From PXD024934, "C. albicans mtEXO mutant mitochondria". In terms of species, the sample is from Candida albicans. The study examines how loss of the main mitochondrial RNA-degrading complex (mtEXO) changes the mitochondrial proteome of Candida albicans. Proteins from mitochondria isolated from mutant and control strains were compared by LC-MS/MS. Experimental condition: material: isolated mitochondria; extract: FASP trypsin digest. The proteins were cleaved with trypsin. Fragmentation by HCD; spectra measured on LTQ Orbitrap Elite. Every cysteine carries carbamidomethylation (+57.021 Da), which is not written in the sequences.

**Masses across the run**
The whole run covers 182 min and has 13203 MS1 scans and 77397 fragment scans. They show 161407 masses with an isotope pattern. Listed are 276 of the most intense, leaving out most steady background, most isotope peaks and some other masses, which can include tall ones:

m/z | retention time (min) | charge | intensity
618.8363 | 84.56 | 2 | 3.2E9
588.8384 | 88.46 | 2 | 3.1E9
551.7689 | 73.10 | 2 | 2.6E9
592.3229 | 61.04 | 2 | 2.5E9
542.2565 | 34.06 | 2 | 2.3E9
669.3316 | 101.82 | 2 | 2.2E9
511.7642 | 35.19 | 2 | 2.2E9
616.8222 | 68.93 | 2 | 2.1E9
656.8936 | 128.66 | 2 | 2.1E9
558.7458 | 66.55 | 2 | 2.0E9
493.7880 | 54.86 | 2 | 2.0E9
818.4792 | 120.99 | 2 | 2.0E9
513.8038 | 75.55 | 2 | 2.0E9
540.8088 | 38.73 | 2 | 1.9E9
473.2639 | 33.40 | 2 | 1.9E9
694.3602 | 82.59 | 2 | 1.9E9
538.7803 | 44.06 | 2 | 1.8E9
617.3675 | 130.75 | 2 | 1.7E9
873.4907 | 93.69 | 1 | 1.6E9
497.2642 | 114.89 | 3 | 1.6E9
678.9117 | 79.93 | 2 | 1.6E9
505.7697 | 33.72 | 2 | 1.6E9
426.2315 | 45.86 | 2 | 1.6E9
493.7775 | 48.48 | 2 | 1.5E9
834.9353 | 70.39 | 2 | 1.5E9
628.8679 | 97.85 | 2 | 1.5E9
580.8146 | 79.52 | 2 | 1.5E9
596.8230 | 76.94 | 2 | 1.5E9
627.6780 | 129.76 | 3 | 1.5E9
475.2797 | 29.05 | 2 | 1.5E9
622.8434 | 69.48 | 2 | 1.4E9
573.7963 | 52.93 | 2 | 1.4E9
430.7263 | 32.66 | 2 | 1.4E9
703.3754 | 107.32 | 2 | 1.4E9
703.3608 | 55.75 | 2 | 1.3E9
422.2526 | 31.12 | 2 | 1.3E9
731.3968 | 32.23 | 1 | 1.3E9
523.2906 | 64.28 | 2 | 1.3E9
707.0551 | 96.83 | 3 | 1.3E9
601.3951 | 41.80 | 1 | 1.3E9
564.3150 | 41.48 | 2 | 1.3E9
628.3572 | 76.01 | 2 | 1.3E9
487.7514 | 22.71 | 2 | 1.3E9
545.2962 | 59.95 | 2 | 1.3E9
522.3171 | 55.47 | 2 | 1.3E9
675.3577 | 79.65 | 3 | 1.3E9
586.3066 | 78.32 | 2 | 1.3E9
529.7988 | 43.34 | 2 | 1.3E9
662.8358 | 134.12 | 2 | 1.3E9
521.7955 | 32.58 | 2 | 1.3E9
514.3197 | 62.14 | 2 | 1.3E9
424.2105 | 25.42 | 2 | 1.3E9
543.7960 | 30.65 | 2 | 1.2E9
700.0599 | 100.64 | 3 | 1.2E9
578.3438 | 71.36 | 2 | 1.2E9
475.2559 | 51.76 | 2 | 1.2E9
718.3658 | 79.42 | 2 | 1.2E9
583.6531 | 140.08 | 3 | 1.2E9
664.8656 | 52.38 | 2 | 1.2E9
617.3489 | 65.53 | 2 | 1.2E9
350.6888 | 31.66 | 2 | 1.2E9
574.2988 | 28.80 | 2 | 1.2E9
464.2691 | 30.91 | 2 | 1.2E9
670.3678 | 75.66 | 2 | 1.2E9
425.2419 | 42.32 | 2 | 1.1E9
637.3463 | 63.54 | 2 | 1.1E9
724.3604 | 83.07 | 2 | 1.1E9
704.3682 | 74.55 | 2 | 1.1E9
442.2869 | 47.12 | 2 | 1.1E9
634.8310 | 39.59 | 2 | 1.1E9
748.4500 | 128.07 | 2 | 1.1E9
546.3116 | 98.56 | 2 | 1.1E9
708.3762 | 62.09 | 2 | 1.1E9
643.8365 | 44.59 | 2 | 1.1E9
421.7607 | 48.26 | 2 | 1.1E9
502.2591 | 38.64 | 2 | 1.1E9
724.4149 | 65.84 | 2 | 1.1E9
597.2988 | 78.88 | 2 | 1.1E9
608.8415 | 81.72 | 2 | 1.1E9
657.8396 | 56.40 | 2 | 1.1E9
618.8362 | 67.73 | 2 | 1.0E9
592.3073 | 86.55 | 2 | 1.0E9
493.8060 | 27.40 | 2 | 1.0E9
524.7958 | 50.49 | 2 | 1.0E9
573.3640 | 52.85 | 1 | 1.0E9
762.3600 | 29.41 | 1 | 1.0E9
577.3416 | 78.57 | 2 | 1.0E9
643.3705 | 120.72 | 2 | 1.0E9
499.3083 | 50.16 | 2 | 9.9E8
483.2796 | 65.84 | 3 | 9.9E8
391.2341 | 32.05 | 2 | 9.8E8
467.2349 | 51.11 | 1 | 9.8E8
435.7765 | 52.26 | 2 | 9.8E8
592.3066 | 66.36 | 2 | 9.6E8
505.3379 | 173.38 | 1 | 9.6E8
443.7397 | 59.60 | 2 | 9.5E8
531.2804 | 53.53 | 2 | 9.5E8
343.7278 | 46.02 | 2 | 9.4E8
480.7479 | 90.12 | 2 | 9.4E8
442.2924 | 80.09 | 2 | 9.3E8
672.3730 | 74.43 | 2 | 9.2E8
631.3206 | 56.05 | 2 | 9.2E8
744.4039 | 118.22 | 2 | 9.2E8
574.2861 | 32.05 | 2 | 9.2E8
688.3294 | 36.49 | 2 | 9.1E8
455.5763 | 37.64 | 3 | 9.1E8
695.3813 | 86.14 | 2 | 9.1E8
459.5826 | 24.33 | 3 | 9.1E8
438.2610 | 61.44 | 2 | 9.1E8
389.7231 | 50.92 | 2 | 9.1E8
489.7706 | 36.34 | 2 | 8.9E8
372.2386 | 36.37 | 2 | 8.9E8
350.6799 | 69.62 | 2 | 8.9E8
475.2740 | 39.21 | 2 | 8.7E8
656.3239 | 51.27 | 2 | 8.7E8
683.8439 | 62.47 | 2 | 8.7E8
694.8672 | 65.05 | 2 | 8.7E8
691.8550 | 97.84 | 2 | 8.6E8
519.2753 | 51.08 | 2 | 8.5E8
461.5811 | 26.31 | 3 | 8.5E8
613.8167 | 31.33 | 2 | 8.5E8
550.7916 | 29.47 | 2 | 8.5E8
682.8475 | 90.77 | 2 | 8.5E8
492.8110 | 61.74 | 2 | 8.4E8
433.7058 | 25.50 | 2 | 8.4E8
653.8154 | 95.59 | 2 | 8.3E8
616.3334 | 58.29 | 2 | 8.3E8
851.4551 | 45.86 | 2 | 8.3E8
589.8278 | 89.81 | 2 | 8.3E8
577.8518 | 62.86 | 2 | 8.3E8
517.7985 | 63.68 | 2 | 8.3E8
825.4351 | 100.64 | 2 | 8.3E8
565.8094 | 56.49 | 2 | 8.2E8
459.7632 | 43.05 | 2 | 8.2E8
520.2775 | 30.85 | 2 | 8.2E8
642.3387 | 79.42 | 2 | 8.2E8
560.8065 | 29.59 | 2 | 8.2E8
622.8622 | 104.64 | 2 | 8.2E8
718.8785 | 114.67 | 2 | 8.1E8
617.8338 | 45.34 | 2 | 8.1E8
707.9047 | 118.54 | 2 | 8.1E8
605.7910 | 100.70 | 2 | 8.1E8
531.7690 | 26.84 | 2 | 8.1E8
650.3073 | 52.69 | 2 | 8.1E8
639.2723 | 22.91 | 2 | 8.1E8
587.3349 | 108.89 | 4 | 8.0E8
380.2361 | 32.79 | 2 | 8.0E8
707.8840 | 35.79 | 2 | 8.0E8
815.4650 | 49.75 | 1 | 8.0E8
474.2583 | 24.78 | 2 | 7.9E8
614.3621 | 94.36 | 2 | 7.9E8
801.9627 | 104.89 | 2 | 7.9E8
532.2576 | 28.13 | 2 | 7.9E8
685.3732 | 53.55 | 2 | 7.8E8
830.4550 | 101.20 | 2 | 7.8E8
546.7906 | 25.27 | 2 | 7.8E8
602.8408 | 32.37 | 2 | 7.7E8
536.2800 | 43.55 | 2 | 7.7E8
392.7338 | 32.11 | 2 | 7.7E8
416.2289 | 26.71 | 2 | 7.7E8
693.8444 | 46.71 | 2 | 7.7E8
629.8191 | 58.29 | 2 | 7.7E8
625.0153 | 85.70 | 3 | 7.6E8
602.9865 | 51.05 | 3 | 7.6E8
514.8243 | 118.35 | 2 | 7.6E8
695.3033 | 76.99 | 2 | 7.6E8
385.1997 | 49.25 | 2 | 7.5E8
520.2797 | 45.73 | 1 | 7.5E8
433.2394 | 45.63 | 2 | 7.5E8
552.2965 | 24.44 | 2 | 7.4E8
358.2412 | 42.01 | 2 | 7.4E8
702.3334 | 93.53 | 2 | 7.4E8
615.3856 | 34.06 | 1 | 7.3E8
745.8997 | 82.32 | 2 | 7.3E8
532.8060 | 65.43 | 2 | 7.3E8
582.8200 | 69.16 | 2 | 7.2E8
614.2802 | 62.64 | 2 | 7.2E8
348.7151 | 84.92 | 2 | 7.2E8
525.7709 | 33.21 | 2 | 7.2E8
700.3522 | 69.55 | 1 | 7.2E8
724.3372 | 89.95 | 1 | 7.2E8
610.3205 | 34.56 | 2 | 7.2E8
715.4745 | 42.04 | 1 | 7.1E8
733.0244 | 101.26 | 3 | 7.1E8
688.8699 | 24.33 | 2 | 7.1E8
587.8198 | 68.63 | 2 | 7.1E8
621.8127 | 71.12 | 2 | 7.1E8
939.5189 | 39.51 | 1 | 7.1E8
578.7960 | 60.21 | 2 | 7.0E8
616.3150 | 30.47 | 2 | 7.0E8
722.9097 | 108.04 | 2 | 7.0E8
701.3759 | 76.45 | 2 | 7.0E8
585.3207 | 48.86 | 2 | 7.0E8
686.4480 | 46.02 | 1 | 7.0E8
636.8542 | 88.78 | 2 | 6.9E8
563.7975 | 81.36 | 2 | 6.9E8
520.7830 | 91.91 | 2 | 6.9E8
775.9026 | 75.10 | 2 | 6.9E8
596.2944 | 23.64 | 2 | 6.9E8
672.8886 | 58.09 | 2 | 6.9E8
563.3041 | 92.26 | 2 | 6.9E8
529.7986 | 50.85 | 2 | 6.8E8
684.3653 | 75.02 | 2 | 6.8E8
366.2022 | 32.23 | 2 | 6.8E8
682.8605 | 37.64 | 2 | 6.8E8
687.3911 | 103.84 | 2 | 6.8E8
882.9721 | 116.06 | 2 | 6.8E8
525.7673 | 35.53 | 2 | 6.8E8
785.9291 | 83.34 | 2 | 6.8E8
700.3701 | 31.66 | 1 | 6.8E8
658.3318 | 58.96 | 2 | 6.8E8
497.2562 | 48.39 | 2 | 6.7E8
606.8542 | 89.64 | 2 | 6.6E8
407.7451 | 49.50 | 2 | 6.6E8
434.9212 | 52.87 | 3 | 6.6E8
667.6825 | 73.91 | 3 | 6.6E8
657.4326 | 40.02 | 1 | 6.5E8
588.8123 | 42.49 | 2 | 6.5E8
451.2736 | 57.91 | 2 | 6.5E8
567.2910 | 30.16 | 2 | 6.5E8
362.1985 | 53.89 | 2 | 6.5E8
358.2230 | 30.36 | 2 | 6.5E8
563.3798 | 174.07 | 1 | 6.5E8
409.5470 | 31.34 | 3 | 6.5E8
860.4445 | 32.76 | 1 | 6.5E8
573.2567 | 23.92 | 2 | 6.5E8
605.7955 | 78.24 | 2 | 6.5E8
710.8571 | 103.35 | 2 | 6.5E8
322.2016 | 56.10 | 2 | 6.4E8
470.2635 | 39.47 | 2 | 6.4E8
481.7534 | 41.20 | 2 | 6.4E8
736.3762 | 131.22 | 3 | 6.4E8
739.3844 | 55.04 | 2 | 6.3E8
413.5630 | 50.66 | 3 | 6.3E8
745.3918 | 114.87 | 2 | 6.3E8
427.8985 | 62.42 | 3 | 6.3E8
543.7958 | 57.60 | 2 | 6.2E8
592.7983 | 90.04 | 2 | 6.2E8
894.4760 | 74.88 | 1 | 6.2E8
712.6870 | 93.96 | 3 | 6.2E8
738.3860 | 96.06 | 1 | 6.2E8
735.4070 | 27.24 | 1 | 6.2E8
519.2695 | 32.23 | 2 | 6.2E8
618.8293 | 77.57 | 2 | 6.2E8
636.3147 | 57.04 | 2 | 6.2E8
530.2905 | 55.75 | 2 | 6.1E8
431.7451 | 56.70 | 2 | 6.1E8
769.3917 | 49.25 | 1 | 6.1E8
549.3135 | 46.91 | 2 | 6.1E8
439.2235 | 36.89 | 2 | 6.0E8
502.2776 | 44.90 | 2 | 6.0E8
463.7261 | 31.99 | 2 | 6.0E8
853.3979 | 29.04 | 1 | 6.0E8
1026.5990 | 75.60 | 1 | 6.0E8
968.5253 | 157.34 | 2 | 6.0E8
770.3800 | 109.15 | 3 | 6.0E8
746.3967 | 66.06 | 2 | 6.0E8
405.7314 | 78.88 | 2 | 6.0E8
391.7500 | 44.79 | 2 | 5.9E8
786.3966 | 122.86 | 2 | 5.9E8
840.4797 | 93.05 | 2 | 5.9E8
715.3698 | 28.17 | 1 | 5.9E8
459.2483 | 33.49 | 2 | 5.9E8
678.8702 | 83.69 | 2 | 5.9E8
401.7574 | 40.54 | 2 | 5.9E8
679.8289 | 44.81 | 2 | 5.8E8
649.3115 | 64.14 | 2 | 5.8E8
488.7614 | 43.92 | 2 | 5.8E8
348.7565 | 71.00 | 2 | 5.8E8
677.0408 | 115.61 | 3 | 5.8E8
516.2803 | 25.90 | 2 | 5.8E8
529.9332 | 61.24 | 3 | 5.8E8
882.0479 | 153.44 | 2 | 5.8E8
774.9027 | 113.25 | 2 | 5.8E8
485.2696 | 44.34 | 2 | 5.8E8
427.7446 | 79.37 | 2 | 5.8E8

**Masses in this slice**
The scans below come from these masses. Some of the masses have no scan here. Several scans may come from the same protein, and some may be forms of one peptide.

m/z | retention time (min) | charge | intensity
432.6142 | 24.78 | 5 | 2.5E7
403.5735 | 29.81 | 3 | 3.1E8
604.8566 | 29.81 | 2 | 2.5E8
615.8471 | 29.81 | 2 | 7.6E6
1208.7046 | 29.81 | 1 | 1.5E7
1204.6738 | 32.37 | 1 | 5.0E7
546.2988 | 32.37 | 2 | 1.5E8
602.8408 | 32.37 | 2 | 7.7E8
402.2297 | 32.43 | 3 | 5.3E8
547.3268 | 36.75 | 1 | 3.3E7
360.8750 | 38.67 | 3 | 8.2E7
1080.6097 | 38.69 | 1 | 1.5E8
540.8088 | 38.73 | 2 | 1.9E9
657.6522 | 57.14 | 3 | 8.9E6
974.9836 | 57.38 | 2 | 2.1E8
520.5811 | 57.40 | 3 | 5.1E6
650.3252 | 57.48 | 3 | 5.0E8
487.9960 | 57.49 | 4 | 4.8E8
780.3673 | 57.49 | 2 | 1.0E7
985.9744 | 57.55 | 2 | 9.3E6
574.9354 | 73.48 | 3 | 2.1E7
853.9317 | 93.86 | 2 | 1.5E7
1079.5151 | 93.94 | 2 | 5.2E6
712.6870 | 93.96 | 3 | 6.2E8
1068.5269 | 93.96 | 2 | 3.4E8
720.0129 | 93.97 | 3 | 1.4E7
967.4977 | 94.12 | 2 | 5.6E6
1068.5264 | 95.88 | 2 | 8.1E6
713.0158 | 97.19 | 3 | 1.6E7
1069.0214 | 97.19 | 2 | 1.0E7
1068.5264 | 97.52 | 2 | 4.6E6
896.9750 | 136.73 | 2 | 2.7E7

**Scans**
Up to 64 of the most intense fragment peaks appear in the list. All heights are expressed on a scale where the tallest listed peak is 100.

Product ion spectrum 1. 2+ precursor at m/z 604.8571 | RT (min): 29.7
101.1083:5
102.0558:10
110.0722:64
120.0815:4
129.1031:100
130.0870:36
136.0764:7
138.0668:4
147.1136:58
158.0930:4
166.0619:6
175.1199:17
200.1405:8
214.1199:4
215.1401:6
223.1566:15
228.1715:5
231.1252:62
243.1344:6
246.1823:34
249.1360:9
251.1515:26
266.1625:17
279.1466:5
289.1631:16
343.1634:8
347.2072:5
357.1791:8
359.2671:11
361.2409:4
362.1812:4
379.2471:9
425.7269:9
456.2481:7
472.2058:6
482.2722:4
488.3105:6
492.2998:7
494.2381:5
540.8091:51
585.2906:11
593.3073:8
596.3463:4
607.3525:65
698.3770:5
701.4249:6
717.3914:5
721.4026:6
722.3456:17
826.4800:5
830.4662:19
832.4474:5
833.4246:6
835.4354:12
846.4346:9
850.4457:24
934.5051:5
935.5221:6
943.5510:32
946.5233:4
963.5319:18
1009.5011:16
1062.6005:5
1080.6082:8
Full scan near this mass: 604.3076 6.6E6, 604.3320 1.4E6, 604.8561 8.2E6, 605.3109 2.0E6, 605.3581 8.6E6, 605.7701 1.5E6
Suggested sequence: KHLENVEIVK (99%)
Identified fragments:
147.11  y1
246.18  y2
359.27  y3
488.31  y4
701.42  y6
830.47  y7
943.55  y8
1080.61  y9
540.81  y9^2
266.16  b2
379.25  b3
721.40  b6
850.45  b7
425.73  b7^2
963.53  b8
482.27  b8^2
1062.60  b9
129.10  y1-18
130.09  y1-17
228.17  y2-18
249.14  b2-17
361.24  b3-18
833.42  b7-17
101.11  a1
596.35  precursor-17^2
214.12  internal NV
215.14  internal LE-28
223.16  internal HL-28
243.13  internal LE
251.15  internal HL
343.16  internal ENV
357.18  internal LEN
456.25  internal LENV
472.21  internal ENVE
494.24  internal HLEN
102.06  imm. E
110.07  imm. H

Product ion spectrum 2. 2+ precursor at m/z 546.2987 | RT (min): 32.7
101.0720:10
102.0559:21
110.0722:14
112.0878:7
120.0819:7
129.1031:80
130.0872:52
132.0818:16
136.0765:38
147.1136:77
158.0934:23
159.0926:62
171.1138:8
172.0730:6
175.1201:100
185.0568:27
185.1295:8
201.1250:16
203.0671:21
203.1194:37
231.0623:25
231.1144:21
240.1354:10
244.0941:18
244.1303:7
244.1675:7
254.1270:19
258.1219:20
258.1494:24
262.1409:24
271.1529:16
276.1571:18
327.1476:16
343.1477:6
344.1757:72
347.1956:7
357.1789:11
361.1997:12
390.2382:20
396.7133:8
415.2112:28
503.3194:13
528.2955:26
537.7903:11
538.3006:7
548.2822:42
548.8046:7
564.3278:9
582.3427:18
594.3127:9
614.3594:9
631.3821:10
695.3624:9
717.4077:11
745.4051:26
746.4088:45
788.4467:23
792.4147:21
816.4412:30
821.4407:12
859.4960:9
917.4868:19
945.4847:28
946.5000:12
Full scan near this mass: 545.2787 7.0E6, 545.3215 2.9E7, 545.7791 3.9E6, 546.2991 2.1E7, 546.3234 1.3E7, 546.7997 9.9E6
Suggested sequence: NRPLTYAEK (99%)
Identified fragments:
147.11  y1
276.16  y2
347.20  y3
821.44  y7
271.15  b2
582.34  b5
745.41  b6
816.44  b7
945.48  b8
129.10  y1-18
130.09  y1-17
258.15  y2-18
254.13  b2-17
564.33  b5-18
717.41  a6
788.45  a7
917.49  a8
537.79  precursor-17^2
102.06  imm. E
112.09  imm. R-17
136.08  imm. Y

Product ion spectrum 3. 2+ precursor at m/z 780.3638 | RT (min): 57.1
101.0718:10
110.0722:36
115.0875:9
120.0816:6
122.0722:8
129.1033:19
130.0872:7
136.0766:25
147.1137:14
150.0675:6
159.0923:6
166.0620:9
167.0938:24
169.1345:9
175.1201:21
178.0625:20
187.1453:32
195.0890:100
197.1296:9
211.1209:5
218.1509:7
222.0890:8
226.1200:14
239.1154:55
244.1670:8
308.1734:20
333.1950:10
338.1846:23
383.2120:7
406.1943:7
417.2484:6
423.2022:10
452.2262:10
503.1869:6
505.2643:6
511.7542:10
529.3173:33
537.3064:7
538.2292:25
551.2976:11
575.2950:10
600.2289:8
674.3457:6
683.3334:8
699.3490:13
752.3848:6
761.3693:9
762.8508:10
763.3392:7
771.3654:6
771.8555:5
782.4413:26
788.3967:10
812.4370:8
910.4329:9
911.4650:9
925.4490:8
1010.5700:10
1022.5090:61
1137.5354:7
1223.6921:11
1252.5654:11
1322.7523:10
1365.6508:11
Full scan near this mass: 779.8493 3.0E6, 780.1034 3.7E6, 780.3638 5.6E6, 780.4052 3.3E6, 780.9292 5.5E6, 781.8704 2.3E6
Suggested sequence: GHLDDPHNQEIER (99%)
Identified fragments:
175.12  y1
417.25  y3
674.35  y5
788.40  y6
925.45  y7
1022.51  y8
511.75  y8^2
1137.54  y9
1252.57  y10
1365.65  y11
683.33  y11^2
195.09  b2
308.17  b3
423.20  b4
538.23  b5
167.09  a2
771.37  precursor-18^2
771.86  precursor-17^2
101.07  imm. Q
110.07  imm. H

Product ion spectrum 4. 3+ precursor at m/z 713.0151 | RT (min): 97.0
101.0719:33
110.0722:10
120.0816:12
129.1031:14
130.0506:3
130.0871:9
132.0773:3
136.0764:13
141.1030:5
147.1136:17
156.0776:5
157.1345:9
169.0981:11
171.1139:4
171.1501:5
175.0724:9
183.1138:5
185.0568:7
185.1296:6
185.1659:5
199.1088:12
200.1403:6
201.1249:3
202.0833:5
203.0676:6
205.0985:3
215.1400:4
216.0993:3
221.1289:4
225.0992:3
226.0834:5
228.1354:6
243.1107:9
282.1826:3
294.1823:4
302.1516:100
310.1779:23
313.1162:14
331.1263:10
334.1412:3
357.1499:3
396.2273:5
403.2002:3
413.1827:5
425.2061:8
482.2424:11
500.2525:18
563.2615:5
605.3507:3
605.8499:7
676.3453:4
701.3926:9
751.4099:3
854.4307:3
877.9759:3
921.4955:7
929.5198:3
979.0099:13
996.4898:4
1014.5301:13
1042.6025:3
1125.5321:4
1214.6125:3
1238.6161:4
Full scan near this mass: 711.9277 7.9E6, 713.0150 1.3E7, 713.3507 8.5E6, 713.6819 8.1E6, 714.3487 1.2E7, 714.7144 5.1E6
Suggested sequence: DSQVNQNLLESHSFIN[Deamidated]YK (99%)
Identified fragments:
147.11  y1
310.18  y2
425.21  y3
996.49  y8
1125.53  y9
563.26  y9^2
1238.62  y10
676.35  y11^2
854.43  y14^2
203.07  b2
331.13  b3
129.10  y1-18
130.09  y1-17
185.06  b2-18
313.12  b3-18
175.07  a2
101.07  imm. Q
110.07  imm. H
120.08  imm. F
136.08  imm. Y

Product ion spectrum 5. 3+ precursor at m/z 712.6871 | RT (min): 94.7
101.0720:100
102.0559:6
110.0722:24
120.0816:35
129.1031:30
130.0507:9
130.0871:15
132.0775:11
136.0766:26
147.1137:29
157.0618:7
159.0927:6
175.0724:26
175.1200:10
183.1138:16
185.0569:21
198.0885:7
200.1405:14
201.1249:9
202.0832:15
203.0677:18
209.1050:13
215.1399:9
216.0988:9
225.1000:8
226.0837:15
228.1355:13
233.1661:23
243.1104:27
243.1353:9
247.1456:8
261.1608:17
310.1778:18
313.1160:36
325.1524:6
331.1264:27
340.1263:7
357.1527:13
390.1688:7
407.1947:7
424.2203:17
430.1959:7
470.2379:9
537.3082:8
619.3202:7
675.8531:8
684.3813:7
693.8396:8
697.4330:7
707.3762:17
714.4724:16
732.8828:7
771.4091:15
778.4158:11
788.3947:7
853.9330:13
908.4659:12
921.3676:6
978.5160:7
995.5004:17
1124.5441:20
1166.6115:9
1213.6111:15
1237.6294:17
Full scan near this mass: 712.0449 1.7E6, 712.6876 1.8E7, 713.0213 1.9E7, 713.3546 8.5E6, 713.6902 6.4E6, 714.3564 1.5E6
Compared with scan 4, this peptide measures about 0.98 Da lighter. Shared peaks include that scan's b2, b3, y1 and y2. Shifted by that mass, divided by the ion's charge: that scan's y3 to 424.22, y8 to 995.50, y9 to 1124.54, y10 to 1237.63, y14^2 to 853.93.
Suggested sequence: DSQVNQNLLESHSFINYK (99%)
Identified fragments:
147.11  y1
310.18  y2
424.22  y3
537.31  y4
684.38  y5
771.41  y6
908.47  y7
995.50  y8
1124.54  y9
1237.63  y10
619.32  y10^2
732.88  y12^2
853.93  y14^2
203.07  b2
331.13  b3
430.20  b4
129.10  y1-18
130.09  y1-17
407.19  y3-17
788.39  y13-17^2
185.06  b2-18
313.12  b3-18
175.07  a2
198.09  internal SQ-18
200.14  internal QV-28
215.14  internal LE-28
216.10  internal SQ
225.10  internal SH
228.14  internal QV
233.17  internal FI-28
243.11  internal NQ
243.14  internal LE
261.16  internal FI
357.15  internal NQN
470.24  internal QVNQ
101.07  imm. Q
102.06  imm. E
110.07  imm. H
120.08  imm. F
136.08  imm. Y

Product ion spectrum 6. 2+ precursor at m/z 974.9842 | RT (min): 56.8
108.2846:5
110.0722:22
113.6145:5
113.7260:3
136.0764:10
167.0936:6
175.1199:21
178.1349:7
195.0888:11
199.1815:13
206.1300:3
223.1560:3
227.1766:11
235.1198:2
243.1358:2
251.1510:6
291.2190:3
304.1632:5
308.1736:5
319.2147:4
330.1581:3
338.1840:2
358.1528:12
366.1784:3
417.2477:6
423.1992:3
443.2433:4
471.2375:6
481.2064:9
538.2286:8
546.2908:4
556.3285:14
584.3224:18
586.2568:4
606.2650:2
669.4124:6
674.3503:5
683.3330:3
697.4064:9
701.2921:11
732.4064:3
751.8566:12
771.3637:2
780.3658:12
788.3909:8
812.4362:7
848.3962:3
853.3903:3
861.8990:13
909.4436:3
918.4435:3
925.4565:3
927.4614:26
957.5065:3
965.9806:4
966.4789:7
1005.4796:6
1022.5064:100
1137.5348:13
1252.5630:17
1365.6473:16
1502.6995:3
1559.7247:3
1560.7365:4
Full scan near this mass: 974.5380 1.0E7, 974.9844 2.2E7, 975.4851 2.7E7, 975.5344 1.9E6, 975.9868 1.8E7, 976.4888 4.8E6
Compared with scan 3, this peptide measures about 389.24 Da heavier. The peaks in common include scan 3's y5, y6, y7, y8, y9, y10, y11 and y11^2. Moved by the same mass: scan 3's b2 to 584.32 (b5 here), b3 to 697.41 (b6 here), b4 to 812.44 (b7 here), b5 to 927.46 (b8 here).
Suggested sequence: LLYGHLDDPHNQEIER (99%)
Identified fragments:
175.12  y1
304.16  y2
417.25  y3
546.29  y4
674.35  y5
788.39  y6
925.46  y7
1022.51  y8
1137.53  y9
1252.56  y10
1365.65  y11
683.33  y11^2
1502.70  y12
751.86  y12^2
1559.72  y13
780.37  y13^2
861.90  y14^2
918.44  y15^2
227.18  b2
584.32  b5
697.41  b6
812.44  b7
927.46  b8
771.36  y6-17
1005.48  y8-17
853.39  y14-17^2
909.44  b8-18
199.18  a2
556.33  a5
669.41  a6
965.98  precursor-18^2
966.48  precursor-17^2
167.09  internal GH-28
195.09  internal GH
223.16  internal HL-28
235.12  internal PH
243.14  internal EI
251.15  internal HL
308.17  internal GHL
358.15  internal YGH
366.18  internal HLD
423.20  internal GHLD
471.24  internal LYGH
481.21  internal HLDD
606.27  internal PHNQE
110.07  imm. H
136.08  imm. Y
1560.74  y13+i

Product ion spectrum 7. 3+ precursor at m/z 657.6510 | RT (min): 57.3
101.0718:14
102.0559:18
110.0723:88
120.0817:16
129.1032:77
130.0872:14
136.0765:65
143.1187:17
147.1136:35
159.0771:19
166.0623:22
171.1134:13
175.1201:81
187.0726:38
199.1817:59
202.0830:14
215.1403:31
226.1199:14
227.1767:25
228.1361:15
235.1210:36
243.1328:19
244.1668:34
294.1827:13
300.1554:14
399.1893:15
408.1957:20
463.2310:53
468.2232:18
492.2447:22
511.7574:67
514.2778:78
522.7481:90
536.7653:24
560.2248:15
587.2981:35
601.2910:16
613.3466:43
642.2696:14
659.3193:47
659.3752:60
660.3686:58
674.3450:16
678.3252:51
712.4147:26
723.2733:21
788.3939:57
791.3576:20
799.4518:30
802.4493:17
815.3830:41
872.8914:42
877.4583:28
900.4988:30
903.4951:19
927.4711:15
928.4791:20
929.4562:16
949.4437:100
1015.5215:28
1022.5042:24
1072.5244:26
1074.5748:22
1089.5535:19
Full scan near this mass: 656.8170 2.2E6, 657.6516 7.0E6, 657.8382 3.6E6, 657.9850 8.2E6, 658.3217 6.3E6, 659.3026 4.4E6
Suggested sequence: LLYGHLDDPHNQEIER, carrying a sodium ion in place of a proton (+21.982 Da) at an undetermined site (40%); alternatively anything else (60%)
Identified fragments:
175.12  y1
674.35  y5
788.39  y6
463.23  y7^2
1022.50  y8
511.76  y8^2
791.36  y13^2
872.89  y14^2
227.18  b2
949.44  b8
199.18  a2
101.07  imm. Q
102.06  imm. E
110.07  imm. H
136.08  imm. Y

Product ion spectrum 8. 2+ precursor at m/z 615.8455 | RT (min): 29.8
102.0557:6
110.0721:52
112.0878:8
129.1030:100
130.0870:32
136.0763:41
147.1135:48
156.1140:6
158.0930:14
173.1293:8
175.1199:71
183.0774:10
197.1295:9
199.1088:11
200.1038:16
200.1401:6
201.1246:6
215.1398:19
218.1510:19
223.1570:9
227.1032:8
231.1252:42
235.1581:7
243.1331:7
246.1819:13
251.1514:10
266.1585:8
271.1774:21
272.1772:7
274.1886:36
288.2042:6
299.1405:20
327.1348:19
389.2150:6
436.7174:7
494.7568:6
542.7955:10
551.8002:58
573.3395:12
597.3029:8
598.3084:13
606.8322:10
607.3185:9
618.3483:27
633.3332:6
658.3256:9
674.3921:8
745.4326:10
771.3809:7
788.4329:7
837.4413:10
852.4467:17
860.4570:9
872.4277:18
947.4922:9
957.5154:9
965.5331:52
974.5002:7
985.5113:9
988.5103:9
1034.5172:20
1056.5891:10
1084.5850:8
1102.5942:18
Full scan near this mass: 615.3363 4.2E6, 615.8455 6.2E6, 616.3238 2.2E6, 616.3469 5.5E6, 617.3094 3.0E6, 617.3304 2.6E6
Compared with scan 1, the neutral mass is about 21.98 Da heavier. Recurring here: scan 1's y1 and y2. Moved by the same mass, divided by the ion's charge: scan 1's b7 to 872.43, b7^2 to 436.72, b8 to 985.51, b9 to 1084.59, y7 to 852.45.
Suggested sequence: KHLENVEIVK with a sodium ion in place of a proton (+21.982 Da); the site is not settled (90%)
Identified fragments:
147.11  y1
246.18  y2
852.45  y7
965.53  y8
1102.59  y9
551.80  y9^2
872.43  b7
436.72  b7^2
985.51  b8
1084.59  b9
542.80  b9^2
129.10  y1-18
130.09  y1-17
957.52  a8
1056.59  a9
102.06  imm. E
110.07  imm. H

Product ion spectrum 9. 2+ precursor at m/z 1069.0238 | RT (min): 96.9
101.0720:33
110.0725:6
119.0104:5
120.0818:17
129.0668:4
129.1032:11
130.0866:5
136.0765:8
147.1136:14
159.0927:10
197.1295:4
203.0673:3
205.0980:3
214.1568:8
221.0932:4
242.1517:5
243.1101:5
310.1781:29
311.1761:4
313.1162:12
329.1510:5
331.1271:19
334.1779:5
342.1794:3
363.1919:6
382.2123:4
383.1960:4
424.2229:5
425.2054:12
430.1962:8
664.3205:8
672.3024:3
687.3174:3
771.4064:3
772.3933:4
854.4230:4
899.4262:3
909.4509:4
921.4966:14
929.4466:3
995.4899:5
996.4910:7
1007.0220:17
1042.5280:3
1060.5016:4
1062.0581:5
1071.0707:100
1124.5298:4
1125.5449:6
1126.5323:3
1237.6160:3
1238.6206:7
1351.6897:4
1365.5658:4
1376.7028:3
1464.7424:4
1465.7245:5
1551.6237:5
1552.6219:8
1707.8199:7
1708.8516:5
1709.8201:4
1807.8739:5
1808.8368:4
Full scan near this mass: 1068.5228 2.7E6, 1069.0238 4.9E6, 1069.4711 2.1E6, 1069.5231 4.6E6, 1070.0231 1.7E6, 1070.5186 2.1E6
The same neutral mass as scan 4, in a different charge state and at about the same time. Shared peaks include scan 4's b2, b3, y1, y2, y3, y8, y10 and y14^2.
Suggested sequence: DSQVNQNLLESHSFIN[Deamidated]YK (95%)
Identified fragments:
147.11  y1
310.18  y2
425.21  y3
772.39  y6
909.45  y7
996.49  y8
1238.62  y10
1351.69  y11
1465.72  y12
854.42  y14^2
203.07  b2
331.13  b3
430.20  b4
672.30  b6
899.43  b8
129.10  y1-18
130.09  y1-17
313.12  b3-18
995.49  b9-17
1124.53  b10-17
1060.50  precursor-17^2
342.18  internal QVN
101.07  imm. Q
110.07  imm. H
120.08  imm. F
136.08  imm. Y

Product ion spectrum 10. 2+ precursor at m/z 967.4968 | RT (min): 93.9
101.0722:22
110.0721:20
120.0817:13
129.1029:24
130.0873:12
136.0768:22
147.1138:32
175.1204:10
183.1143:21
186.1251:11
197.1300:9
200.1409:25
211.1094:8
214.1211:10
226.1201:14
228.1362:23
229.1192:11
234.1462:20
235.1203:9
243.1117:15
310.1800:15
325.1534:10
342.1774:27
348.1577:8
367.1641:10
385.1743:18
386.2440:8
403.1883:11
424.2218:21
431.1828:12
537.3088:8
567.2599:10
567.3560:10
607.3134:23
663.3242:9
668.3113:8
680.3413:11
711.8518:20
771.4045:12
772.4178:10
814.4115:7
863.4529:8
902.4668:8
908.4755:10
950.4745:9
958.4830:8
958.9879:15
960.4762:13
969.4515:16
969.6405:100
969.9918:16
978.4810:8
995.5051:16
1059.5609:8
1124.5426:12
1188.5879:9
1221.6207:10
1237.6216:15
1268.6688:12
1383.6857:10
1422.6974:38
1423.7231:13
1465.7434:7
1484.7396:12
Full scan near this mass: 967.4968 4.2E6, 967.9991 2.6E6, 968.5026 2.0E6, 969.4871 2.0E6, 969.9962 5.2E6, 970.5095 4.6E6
Against scan 5, the neutral mass is about 202.06 Da lighter. Recurring here: that scan's y2, y3, y4, y6, y7, y8, y9 and y10. Moved by the same mass: scan 5's b4 to 228.14 (b2 here).
Suggested sequence: QVNQNLLESHSFINYK (99%)
Identified fragments:
147.11  y1
310.18  y2
424.22  y3
537.31  y4
771.40  y6
908.48  y7
995.51  y8
1124.54  y9
1237.62  y10
228.14  b2
342.18  b3
129.10  y1-18
130.09  y1-17
978.48  y8-17
211.11  b2-17
325.15  b3-17
567.26  b5-17
680.34  b6-17
101.07  a1
200.14  a2
958.48  precursor-18^2
958.99  precursor-17^2
110.07  imm. H
120.08  imm. F
136.08  imm. Y

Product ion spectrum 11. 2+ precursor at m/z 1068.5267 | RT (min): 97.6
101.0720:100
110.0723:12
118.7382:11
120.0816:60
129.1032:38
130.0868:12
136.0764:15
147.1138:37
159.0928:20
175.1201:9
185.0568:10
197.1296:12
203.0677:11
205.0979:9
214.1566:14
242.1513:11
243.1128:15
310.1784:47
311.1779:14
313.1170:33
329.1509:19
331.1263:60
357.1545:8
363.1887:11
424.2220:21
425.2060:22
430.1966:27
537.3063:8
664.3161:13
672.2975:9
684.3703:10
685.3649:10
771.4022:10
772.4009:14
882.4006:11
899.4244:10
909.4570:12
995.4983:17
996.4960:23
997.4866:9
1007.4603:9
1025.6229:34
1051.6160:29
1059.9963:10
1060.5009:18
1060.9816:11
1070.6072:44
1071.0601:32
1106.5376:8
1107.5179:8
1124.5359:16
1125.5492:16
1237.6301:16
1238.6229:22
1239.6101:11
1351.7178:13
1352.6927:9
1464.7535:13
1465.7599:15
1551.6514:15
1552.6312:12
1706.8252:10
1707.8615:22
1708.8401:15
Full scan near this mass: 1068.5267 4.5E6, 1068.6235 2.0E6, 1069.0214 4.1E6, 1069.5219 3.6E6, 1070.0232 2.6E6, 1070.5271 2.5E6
The same neutral mass as scan 5, in a different charge state, but 3 min later. Shared peaks include scan 5's y2, y3, y4, y5, y6, y8, y9 and y10.
Suggested sequence: DSQVNQNLLESHSFINYK (99%)
Identified fragments:
147.11  y1
310.18  y2
424.22  y3
537.31  y4
684.37  y5
771.40  y6
995.50  y8
1124.54  y9
1237.63  y10
1464.75  y12
203.07  b2
331.13  b3
430.20  b4
672.30  b6
899.42  b8
129.10  y1-18
130.09  y1-17
1106.54  y9-18
1107.52  y9-17
185.06  b2-18
313.12  b3-18
882.40  b8-17
1060.00  precursor-17^2
357.15  internal NQN
101.07  imm. Q
110.07  imm. H
120.08  imm. F
136.08  imm. Y
1060.50  precursor-17^2+i
1125.55  y9+i
1238.62  y10+i
1465.76  y12+i

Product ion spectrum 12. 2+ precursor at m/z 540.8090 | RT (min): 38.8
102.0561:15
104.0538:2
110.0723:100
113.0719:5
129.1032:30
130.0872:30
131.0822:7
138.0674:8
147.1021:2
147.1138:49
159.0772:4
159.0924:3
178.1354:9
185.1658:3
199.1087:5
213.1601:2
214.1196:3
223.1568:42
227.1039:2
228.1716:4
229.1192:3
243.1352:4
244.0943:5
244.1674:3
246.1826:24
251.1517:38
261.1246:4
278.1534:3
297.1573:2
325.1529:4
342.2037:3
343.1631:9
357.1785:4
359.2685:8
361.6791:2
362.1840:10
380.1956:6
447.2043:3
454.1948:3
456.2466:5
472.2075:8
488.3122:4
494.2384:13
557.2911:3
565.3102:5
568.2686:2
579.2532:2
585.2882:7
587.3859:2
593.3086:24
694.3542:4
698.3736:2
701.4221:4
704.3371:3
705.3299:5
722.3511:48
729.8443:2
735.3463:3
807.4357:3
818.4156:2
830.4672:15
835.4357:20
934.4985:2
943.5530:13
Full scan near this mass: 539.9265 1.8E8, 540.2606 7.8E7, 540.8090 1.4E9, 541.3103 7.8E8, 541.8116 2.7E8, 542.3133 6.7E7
Compared with scan 1, the neutral mass is about 128.10 Da lighter. Shared peaks include scan 1's y1, y2, y3, y4, y6, y7 and y8. Shifted by that mass, divided by the ion's charge: scan 1's b3 to 251.15 (b2 here), b6 to 593.31 (b5 here), b7 to 722.35 (b6 here), b7^2 to 361.68 (b6^2 here), b8 to 835.44 (b7 here).
Suggested sequence: HLENVEIVK (99%)
Identified fragments:
147.11  y1
246.18  y2
359.27  y3
488.31  y4
587.39  y5
701.42  y6
830.47  y7
943.55  y8
251.15  b2
380.20  b3
494.24  b4
593.31  b5
297.16  b5^2
722.35  b6
361.68  b6^2
835.44  b7
934.50  b8
129.10  y1-18
130.09  y1-17
228.17  y2-18
362.18  b3-18
704.34  b6-18
705.33  b6-17
818.42  b7-17
223.16  a2
565.31  a5
694.35  a6
807.44  a7
185.17  internal IV-28
213.16  internal IV
214.12  internal NV
229.12  internal VE
243.14  internal LE
244.09  internal EN
325.15  internal ENV-18
342.20  internal VEI
343.16  internal ENV
357.18  internal LEN
456.25  internal LENV
472.21  internal ENVE
102.06  imm. E
110.07  imm. H

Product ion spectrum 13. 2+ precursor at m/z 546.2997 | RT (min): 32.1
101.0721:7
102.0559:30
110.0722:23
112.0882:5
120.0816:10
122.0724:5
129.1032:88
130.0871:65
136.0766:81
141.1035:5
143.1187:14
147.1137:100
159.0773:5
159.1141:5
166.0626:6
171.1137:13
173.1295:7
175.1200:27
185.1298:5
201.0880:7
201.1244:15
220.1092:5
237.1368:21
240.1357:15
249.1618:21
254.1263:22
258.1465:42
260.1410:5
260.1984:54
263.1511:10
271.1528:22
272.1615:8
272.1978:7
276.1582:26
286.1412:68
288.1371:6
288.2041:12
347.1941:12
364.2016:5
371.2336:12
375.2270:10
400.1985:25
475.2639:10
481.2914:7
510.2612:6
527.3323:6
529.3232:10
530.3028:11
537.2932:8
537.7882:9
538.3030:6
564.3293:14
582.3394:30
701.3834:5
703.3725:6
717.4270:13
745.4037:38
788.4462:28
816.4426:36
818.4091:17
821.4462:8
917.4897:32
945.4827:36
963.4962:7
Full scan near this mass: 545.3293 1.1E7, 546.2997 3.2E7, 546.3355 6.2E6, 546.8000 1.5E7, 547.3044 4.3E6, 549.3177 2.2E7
Same precursor as scan 2. Shared peaks include scan 2's b5, b6, b7, b8, y1, y2, y3 and y7.
Suggested sequence: NRPLTYAEK (99%)
Identified fragments:
147.11  y1
276.16  y2
347.19  y3
510.26  y4
821.45  y7
271.15  b2
481.29  b4
582.34  b5
745.40  b6
816.44  b7
945.48  b8
129.10  y1-18
130.09  y1-17
258.15  y2-18
254.13  b2-17
564.33  b5-18
364.20  b6-18^2
788.45  a7
917.49  a8
537.29  precursor-18^2
537.79  precursor-17^2
201.09  internal AE
102.06  imm. E
112.09  imm. R-17
136.08  imm. Y

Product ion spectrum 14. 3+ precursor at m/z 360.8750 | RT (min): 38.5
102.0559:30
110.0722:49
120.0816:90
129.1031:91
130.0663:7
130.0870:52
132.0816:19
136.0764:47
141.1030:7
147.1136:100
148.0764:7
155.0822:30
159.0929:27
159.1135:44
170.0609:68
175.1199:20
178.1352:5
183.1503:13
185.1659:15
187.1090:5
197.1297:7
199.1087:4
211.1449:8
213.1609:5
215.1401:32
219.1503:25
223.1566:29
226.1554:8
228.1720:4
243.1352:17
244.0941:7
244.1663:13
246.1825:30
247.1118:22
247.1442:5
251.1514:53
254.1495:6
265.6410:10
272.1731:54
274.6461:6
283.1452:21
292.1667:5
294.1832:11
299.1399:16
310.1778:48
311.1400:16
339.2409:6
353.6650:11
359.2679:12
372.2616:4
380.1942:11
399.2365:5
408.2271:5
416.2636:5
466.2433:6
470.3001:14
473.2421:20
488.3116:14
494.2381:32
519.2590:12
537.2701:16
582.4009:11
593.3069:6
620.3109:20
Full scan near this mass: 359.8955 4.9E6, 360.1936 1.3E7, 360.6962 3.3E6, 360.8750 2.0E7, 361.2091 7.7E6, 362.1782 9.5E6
Same neutral mass as scan 12, at another charge and at about the same time. The peaks in common include that scan's b2, b3, b4, b5, y1, y2, y3 and y4.
Suggested sequence: HLENVEIVK (99%)
Identified fragments:
147.11  y1
246.18  y2
359.27  y3
488.31  y4
251.15  b2
380.19  b3
494.24  b4
593.31  b5
129.10  y1-18
130.09  y1-17
228.17  y2-18
470.30  y4-18
223.16  a2
466.24  a4
102.06  imm. E
110.07  imm. H

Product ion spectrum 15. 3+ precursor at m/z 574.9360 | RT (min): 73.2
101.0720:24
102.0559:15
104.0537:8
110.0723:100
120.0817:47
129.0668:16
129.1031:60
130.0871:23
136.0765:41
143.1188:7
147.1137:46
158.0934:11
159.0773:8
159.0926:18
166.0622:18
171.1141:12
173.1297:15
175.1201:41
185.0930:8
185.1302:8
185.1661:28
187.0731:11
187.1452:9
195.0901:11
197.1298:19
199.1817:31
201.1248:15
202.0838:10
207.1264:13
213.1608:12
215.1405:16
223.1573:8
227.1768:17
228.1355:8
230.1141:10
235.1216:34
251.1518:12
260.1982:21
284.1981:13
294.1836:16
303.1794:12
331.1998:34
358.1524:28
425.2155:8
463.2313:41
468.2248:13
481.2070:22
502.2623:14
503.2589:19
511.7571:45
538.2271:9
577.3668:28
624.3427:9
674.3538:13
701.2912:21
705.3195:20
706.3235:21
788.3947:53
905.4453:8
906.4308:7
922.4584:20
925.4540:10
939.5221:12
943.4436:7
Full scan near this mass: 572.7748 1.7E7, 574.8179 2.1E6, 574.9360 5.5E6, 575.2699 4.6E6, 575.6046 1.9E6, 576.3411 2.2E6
Against scan 3, the neutral mass is about 163.07 Da heavier. The peaks in common include that scan's y1, y5, y6, y7 and y8^2. Moved by the same mass: scan 3's b2 to 358.15 (b3 here), b5 to 701.29 (b6 here).
Suggested sequence: YGHLDDPHNQEIER (90%)
Identified fragments:
175.12  y1
674.35  y5
788.39  y6
925.45  y7
463.23  y7^2
511.76  y8^2
358.15  b3
701.29  b6
158.09  y1-17
481.21  internal HLDD
101.07  imm. Q
102.06  imm. E
110.07  imm. H
136.08  imm. Y

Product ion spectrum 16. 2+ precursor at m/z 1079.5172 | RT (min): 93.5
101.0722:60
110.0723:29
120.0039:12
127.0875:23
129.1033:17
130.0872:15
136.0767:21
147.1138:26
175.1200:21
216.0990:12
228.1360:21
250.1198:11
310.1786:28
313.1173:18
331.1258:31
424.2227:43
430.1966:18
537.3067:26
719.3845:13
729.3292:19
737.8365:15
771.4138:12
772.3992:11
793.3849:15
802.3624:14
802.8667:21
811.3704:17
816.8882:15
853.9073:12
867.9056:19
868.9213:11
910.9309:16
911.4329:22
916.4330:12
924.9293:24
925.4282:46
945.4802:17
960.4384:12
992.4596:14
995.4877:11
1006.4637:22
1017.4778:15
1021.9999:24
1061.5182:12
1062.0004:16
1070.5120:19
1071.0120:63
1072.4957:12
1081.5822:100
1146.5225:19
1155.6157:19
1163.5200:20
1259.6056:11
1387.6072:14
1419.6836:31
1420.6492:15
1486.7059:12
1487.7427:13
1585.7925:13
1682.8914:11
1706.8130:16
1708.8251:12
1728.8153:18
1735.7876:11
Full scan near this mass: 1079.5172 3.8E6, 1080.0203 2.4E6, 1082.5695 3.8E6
Relative to scan 5, this peptide measures about 21.98 Da heavier. Recurring here: scan 5's b3, b4, y1, y2, y3, y4, y6 and y8. Moved by the same mass: that scan's y9 to 1146.52, y10 to 1259.61.
Suggested sequence: DSQVNQNLLESHSFINYK + a sodium ion in place of a proton (+21.982 Da) (site open) (90%)
Identified fragments:
147.11  y1
310.18  y2
424.22  y3
537.31  y4
771.41  y6
995.49  y8
1146.52  y9
1259.61  y10
1486.71  y12
1728.82  y14
1022.00  y17^2
331.13  b3
430.20  b4
1163.52  b10
1387.61  b12
737.84  b13^2
811.37  b14^2
867.91  b15^2
924.93  b16^2
1006.46  b17^2
129.10  y1-18
130.09  y1-17
313.12  b3-18
729.33  b13-17^2
802.36  b14-18^2
802.87  b14-17^2
916.43  b16-17^2
1070.51  precursor-18^2
1071.01  precursor-17^2
216.10  internal SQ
228.14  internal QV
101.07  imm. Q
110.07  imm. H
136.08  imm. Y
925.43  b16^2+i

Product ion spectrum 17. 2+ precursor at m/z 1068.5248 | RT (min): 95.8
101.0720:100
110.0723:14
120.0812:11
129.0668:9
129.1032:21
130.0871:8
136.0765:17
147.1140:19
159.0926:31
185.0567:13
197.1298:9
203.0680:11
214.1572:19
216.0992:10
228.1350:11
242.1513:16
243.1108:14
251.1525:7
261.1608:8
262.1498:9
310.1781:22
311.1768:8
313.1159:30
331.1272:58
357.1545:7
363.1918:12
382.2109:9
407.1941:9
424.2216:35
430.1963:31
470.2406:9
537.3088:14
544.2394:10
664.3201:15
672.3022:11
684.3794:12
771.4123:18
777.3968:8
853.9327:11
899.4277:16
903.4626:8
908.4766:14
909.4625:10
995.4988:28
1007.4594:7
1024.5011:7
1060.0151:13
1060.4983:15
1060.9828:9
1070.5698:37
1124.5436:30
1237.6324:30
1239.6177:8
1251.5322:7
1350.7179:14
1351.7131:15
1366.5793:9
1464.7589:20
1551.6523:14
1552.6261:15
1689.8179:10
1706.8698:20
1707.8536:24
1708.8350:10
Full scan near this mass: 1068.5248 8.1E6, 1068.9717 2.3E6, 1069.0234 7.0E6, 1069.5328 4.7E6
Same precursor as scan 11, but 2 min earlier. Shared peaks include that scan's y3, y4, y5, y6, y8, y9, y10 and y12.
Suggested sequence: DSQVNQNLLESHSFINYK (99%)
Identified fragments:
147.11  y1
310.18  y2
424.22  y3
537.31  y4
684.38  y5
771.41  y6
908.48  y7
995.50  y8
1124.54  y9
1237.63  y10
1350.72  y11
1464.76  y12
1706.87  y14
853.93  y14^2
903.46  y15^2
203.07  b2
331.13  b3
430.20  b4
544.24  b5
672.30  b6
899.43  b8
129.10  y1-18
130.09  y1-17
407.19  y3-17
1689.82  y14-17
185.06  b2-18
313.12  b3-18
1060.02  precursor-17^2
216.10  internal SQ
228.14  internal QV
243.11  internal NQ
261.16  internal FI
357.15  internal NQN
470.24  internal QVNQ
101.07  imm. Q
110.07  imm. H
120.08  imm. F
136.08  imm. Y
1351.71  y11+i

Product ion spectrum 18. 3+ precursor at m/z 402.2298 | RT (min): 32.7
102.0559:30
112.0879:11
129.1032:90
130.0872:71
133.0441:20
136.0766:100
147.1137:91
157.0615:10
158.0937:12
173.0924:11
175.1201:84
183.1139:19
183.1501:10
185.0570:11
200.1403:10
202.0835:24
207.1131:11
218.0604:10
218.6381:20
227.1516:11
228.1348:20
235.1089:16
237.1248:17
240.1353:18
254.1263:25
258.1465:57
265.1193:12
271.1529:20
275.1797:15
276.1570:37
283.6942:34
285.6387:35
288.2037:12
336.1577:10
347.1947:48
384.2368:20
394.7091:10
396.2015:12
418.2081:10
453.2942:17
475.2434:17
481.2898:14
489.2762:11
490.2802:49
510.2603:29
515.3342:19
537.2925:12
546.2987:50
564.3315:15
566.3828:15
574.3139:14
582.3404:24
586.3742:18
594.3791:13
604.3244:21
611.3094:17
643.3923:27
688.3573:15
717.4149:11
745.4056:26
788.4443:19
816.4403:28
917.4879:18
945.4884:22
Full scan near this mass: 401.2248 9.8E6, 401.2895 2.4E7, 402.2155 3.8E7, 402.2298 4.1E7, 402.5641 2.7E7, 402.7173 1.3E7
Compared with scan 13, the neutral mass is about 113.08 Da heavier. Shared peaks include scan 13's y1, y2, y3 and y4. Shifted by that mass: scan 13's b2 to 384.24 (b3 here), b4 to 594.38 (b5 here).
Suggested sequence: LNRPLTYAEK (99%)
Identified fragments:
147.11  y1
276.16  y2
347.19  y3
510.26  y4
611.31  y5
489.28  y8^2
546.30  y9^2
228.13  b2
384.24  b3
481.29  b4
594.38  b5
129.10  y1-18
130.09  y1-17
258.15  y2-18
537.29  y9-18^2
200.14  a2
453.29  a4
566.38  a5
336.16  internal TYA
102.06  imm. E
112.09  imm. R-17
136.08  imm. Y

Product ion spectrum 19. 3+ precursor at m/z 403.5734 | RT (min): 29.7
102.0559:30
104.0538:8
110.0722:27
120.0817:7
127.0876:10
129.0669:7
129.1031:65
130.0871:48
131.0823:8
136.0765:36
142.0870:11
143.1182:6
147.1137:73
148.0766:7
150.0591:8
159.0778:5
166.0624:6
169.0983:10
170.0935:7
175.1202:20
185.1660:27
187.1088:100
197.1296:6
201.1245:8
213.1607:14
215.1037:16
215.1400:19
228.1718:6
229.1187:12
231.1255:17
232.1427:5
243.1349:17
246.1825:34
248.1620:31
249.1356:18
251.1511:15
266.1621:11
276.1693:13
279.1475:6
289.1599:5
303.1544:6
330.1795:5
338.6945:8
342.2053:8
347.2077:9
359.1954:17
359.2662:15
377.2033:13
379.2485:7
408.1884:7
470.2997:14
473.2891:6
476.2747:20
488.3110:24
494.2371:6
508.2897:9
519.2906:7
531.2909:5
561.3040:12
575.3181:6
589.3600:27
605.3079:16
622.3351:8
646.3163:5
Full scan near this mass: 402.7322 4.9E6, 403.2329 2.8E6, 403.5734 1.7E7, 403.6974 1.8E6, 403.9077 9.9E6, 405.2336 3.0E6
The same neutral mass as scan 1, in a different charge state and at about the same time. Shared peaks include that scan's b2, b3, y1, y2, y3 and y4.
Suggested sequence: KHLENVEIVK (99%)
Identified fragments:
147.11  y1
246.18  y2
359.27  y3
488.31  y4
266.16  b2
379.25  b3
508.29  b4
622.34  b5
129.10  y1-18
130.09  y1-17
228.17  y2-18
470.30  y4-18
342.21  y6-18^2
249.14  b2-17
605.31  b5-17
303.15  b5-17^2
494.24  internal HLEN
102.06  imm. E
110.07  imm. H

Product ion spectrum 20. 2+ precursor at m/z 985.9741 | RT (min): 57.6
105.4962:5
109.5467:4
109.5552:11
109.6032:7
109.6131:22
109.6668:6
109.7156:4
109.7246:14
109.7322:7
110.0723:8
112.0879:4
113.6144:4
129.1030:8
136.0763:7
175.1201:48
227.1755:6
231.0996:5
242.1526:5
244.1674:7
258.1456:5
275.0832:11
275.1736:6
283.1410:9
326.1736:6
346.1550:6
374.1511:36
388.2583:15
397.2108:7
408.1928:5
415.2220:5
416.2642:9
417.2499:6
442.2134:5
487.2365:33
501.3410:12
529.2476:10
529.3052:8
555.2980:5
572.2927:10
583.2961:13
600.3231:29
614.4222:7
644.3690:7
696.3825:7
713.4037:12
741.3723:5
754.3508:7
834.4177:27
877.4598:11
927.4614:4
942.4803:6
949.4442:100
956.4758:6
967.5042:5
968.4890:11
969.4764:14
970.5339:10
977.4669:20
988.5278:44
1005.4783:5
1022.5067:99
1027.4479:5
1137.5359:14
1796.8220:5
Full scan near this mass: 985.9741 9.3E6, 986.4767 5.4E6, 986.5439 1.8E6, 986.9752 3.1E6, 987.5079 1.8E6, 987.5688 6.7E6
Suggested sequence: LLYGHLDDPHNQEIER plus a sodium ion in place of a proton (+21.982 Da), site not determined (40%); alternatively anything else (60%)
Identified fragments:
175.12  y1
417.25  y3
1022.51  y8
1137.54  y9
227.18  b2
834.42  b7
949.44  b8
1796.82  b15
1005.48  y8-17
977.47  precursor-17^2
110.07  imm. H
112.09  imm. R-17
136.08  imm. Y

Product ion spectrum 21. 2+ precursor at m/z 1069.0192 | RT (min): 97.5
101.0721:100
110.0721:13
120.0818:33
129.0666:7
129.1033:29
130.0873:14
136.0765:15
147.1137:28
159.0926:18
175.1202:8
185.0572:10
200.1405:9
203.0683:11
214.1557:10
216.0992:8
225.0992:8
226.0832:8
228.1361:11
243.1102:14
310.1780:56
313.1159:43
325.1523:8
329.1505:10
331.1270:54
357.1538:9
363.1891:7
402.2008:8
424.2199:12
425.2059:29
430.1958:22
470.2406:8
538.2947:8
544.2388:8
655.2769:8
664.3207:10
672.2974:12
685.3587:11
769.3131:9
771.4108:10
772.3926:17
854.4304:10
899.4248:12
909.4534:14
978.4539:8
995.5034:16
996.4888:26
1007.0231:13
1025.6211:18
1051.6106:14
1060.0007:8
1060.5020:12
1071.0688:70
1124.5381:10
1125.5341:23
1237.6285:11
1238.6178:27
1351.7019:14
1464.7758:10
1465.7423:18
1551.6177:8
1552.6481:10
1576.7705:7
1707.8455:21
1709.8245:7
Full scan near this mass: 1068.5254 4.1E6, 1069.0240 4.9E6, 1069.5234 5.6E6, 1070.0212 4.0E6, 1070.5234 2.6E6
The same neutral mass as scan 4, at another charge and at about the same time. Recurring here: scan 4's b3, y1, y2, y3, y8, y9, y10 and y14^2.
Suggested sequence: DSQVNQNLLESHSFIN[Deamidated]YK (99%)
Identified fragments:
147.11  y1
310.18  y2
425.21  y3
538.29  y4
685.36  y5
772.39  y6
909.45  y7
996.49  y8
1125.53  y9
1238.62  y10
1351.70  y11
1465.74  y12
1707.85  y14
854.43  y14^2
203.07  b2
331.13  b3
430.20  b4
544.24  b5
672.30  b6
899.42  b8
129.10  y1-18
130.09  y1-17
1576.77  y13-17
185.06  b2-18
313.12  b3-18
655.28  b6-17
769.31  b7-17
1124.54  b10-17
402.20  a4
1060.50  precursor-17^2
200.14  internal QV-28
216.10  internal SQ
225.10  internal SH
228.14  internal QV
243.11  internal NQ
357.15  internal NQN
470.24  internal QVNQ
101.07  imm. Q
110.07  imm. H
120.08  imm. F
136.08  imm. Y

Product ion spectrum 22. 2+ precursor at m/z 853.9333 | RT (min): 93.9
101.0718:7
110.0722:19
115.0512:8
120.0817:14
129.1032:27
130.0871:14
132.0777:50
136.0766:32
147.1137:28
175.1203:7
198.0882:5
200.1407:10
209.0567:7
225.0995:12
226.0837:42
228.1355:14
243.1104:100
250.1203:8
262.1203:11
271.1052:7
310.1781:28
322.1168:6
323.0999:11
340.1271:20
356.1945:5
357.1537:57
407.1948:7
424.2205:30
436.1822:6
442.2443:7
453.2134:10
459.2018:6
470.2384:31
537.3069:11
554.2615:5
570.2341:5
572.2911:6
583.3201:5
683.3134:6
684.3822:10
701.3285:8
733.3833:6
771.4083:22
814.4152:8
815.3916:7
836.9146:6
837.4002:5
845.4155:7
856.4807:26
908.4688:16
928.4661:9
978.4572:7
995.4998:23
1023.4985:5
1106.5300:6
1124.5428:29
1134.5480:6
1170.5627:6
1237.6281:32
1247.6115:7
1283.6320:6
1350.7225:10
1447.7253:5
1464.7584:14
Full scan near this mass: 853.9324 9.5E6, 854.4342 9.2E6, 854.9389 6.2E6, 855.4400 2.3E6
Relative to scan 10, this peptide measures about 227.13 Da lighter. Shared peaks include scan 10's y2, y3, y4, y6, y7, y8, y9 and y10.
Suggested sequence: NQNLLESHSFINYK (99%)
Identified fragments:
147.11  y1
310.18  y2
424.22  y3
537.31  y4
684.38  y5
771.41  y6
908.47  y7
995.50  y8
1124.54  y9
1237.63  y10
1350.72  y11
1464.76  y12
243.11  b2
357.15  b3
470.24  b4
583.32  b5
1023.50  b9
1170.56  b10
129.10  y1-18
130.09  y1-17
407.19  y3-17
1106.53  y9-18
554.26  y9-17^2
1447.73  y12-17
225.10  b2-18
226.08  b2-17
340.13  b3-17
453.21  b4-17
442.24  a4
845.42  precursor-17^2
200.14  internal NL-28
228.14  internal NL
356.19  internal QNL
459.20  internal SHSF
101.07  imm. Q
110.07  imm. H
120.08  imm. F
136.08  imm. Y

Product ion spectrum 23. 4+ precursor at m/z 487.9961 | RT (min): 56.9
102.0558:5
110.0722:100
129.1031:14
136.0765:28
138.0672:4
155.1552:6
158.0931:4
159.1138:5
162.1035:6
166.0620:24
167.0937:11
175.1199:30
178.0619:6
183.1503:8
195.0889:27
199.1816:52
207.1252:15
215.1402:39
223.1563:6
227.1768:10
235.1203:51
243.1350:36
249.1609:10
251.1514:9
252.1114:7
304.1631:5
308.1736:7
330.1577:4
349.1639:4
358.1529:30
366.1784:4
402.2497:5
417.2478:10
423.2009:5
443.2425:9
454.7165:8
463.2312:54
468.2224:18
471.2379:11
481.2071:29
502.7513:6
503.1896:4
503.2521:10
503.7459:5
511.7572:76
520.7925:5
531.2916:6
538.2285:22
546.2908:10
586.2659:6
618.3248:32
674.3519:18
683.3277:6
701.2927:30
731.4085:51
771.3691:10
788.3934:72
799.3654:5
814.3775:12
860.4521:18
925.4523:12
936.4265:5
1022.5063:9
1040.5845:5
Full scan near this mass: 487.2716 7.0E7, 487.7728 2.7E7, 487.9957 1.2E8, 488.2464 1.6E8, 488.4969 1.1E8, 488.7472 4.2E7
The same neutral mass as scan 6, at another charge and at about the same time. Recurring here: scan 6's y2, y3, y4, y5, y6, y7, y8 and y11^2.
Suggested sequence: LLYGHLDDPHNQEIER (99%)
Identified fragments:
175.12  y1
304.16  y2
417.25  y3
546.29  y4
674.35  y5
788.39  y6
925.45  y7
463.23  y7^2
1022.51  y8
511.76  y8^2
683.33  y11^2
227.18  b2
158.09  y1-17
771.37  y6-17
454.72  y7-17^2
502.75  y8-18^2
199.18  a2
167.09  internal GH-28
195.09  internal GH
207.13  internal PH-28
215.14  internal EI-28
223.16  internal HL-28
235.12  internal PH
243.14  internal EI
251.15  internal HL
252.11  internal HN
308.17  internal GHL
349.16  internal PHN
358.15  internal YGH
366.18  internal HLD
423.20  internal GHLD
471.24  internal LYGH
481.21  internal HLDD
102.06  imm. E
110.07  imm. H
136.08  imm. Y

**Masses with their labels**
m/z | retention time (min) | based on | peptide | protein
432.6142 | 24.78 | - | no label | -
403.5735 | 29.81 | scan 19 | KHLENVEIVK | ACO1
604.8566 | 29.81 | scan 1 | KHLENVEIVK | ACO1
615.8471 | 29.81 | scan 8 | KHLENVEIVK, carrying a sodium ion in place of a proton (+21.982 Da) at an undetermined site | ACO1
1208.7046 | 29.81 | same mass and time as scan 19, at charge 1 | KHLENVEIVK | ACO1
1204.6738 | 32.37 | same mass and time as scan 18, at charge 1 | LNRPLTYAEK | ACO1
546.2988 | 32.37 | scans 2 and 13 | NRPLTYAEK | ACO1
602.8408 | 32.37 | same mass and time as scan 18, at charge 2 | LNRPLTYAEK | ACO1
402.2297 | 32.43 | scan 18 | LNRPLTYAEK | ACO1
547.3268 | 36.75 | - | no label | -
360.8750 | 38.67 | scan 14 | HLENVEIVK | ACO1
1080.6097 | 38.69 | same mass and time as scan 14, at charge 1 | HLENVEIVK | ACO1
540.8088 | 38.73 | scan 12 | HLENVEIVK | ACO1
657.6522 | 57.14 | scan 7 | LLYGHLDDPHNQEIER plus a sodium ion in place of a proton (+21.982 Da), site not determined (only a guess) | ACO1, if the peptide is right
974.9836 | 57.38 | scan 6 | LLYGHLDDPHNQEIER | ACO1
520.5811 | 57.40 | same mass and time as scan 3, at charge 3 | GHLDDPHNQEIER | ACO1
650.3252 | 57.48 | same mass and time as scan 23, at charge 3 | LLYGHLDDPHNQEIER | ACO1
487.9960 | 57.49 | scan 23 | LLYGHLDDPHNQEIER | ACO1
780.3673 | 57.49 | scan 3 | GHLDDPHNQEIER | ACO1
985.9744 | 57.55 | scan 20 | LLYGHLDDPHNQEIER plus a sodium ion in place of a proton (+21.982 Da), site not determined (only a guess) | ACO1, if the peptide is right
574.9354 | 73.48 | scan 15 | YGHLDDPHNQEIER | ACO1
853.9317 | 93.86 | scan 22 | NQNLLESHSFINYK | ACO1
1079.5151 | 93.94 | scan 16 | DSQVNQNLLESHSFINYK + a sodium ion in place of a proton (+21.982 Da) (site open) | ACO1
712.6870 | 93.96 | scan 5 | DSQVNQNLLESHSFINYK | ACO1
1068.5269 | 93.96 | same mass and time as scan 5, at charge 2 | DSQVNQNLLESHSFINYK | ACO1
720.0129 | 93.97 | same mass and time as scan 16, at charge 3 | DSQVNQNLLESHSFINYK, carrying a sodium ion in place of a proton (+21.982 Da) at an undetermined site | ACO1
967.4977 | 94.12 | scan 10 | QVNQNLLESHSFINYK | ACO1
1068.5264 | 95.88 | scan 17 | DSQVNQNLLESHSFINYK | ACO1
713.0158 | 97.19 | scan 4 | DSQVNQNLLESHSFIN[Deamidated]YK | ACO1
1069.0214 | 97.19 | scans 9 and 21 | DSQVNQNLLESHSFIN[Deamidated]YK | ACO1
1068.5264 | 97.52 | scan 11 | DSQVNQNLLESHSFINYK | ACO1
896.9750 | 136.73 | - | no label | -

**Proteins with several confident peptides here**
- Scans 1, 2, 3, 4, 5, 6, 8, 9, 10, 11, 12, 13, 14, 15, 16, 17, 18, 19, 21, 22 and 23: 10 peptides of Aconitate hydratase, mitochondrial (ACO1, P82611). These scans cover residues 26-53 and 56-81 of its 777 residues. Scans 7 and 20 may belong here too.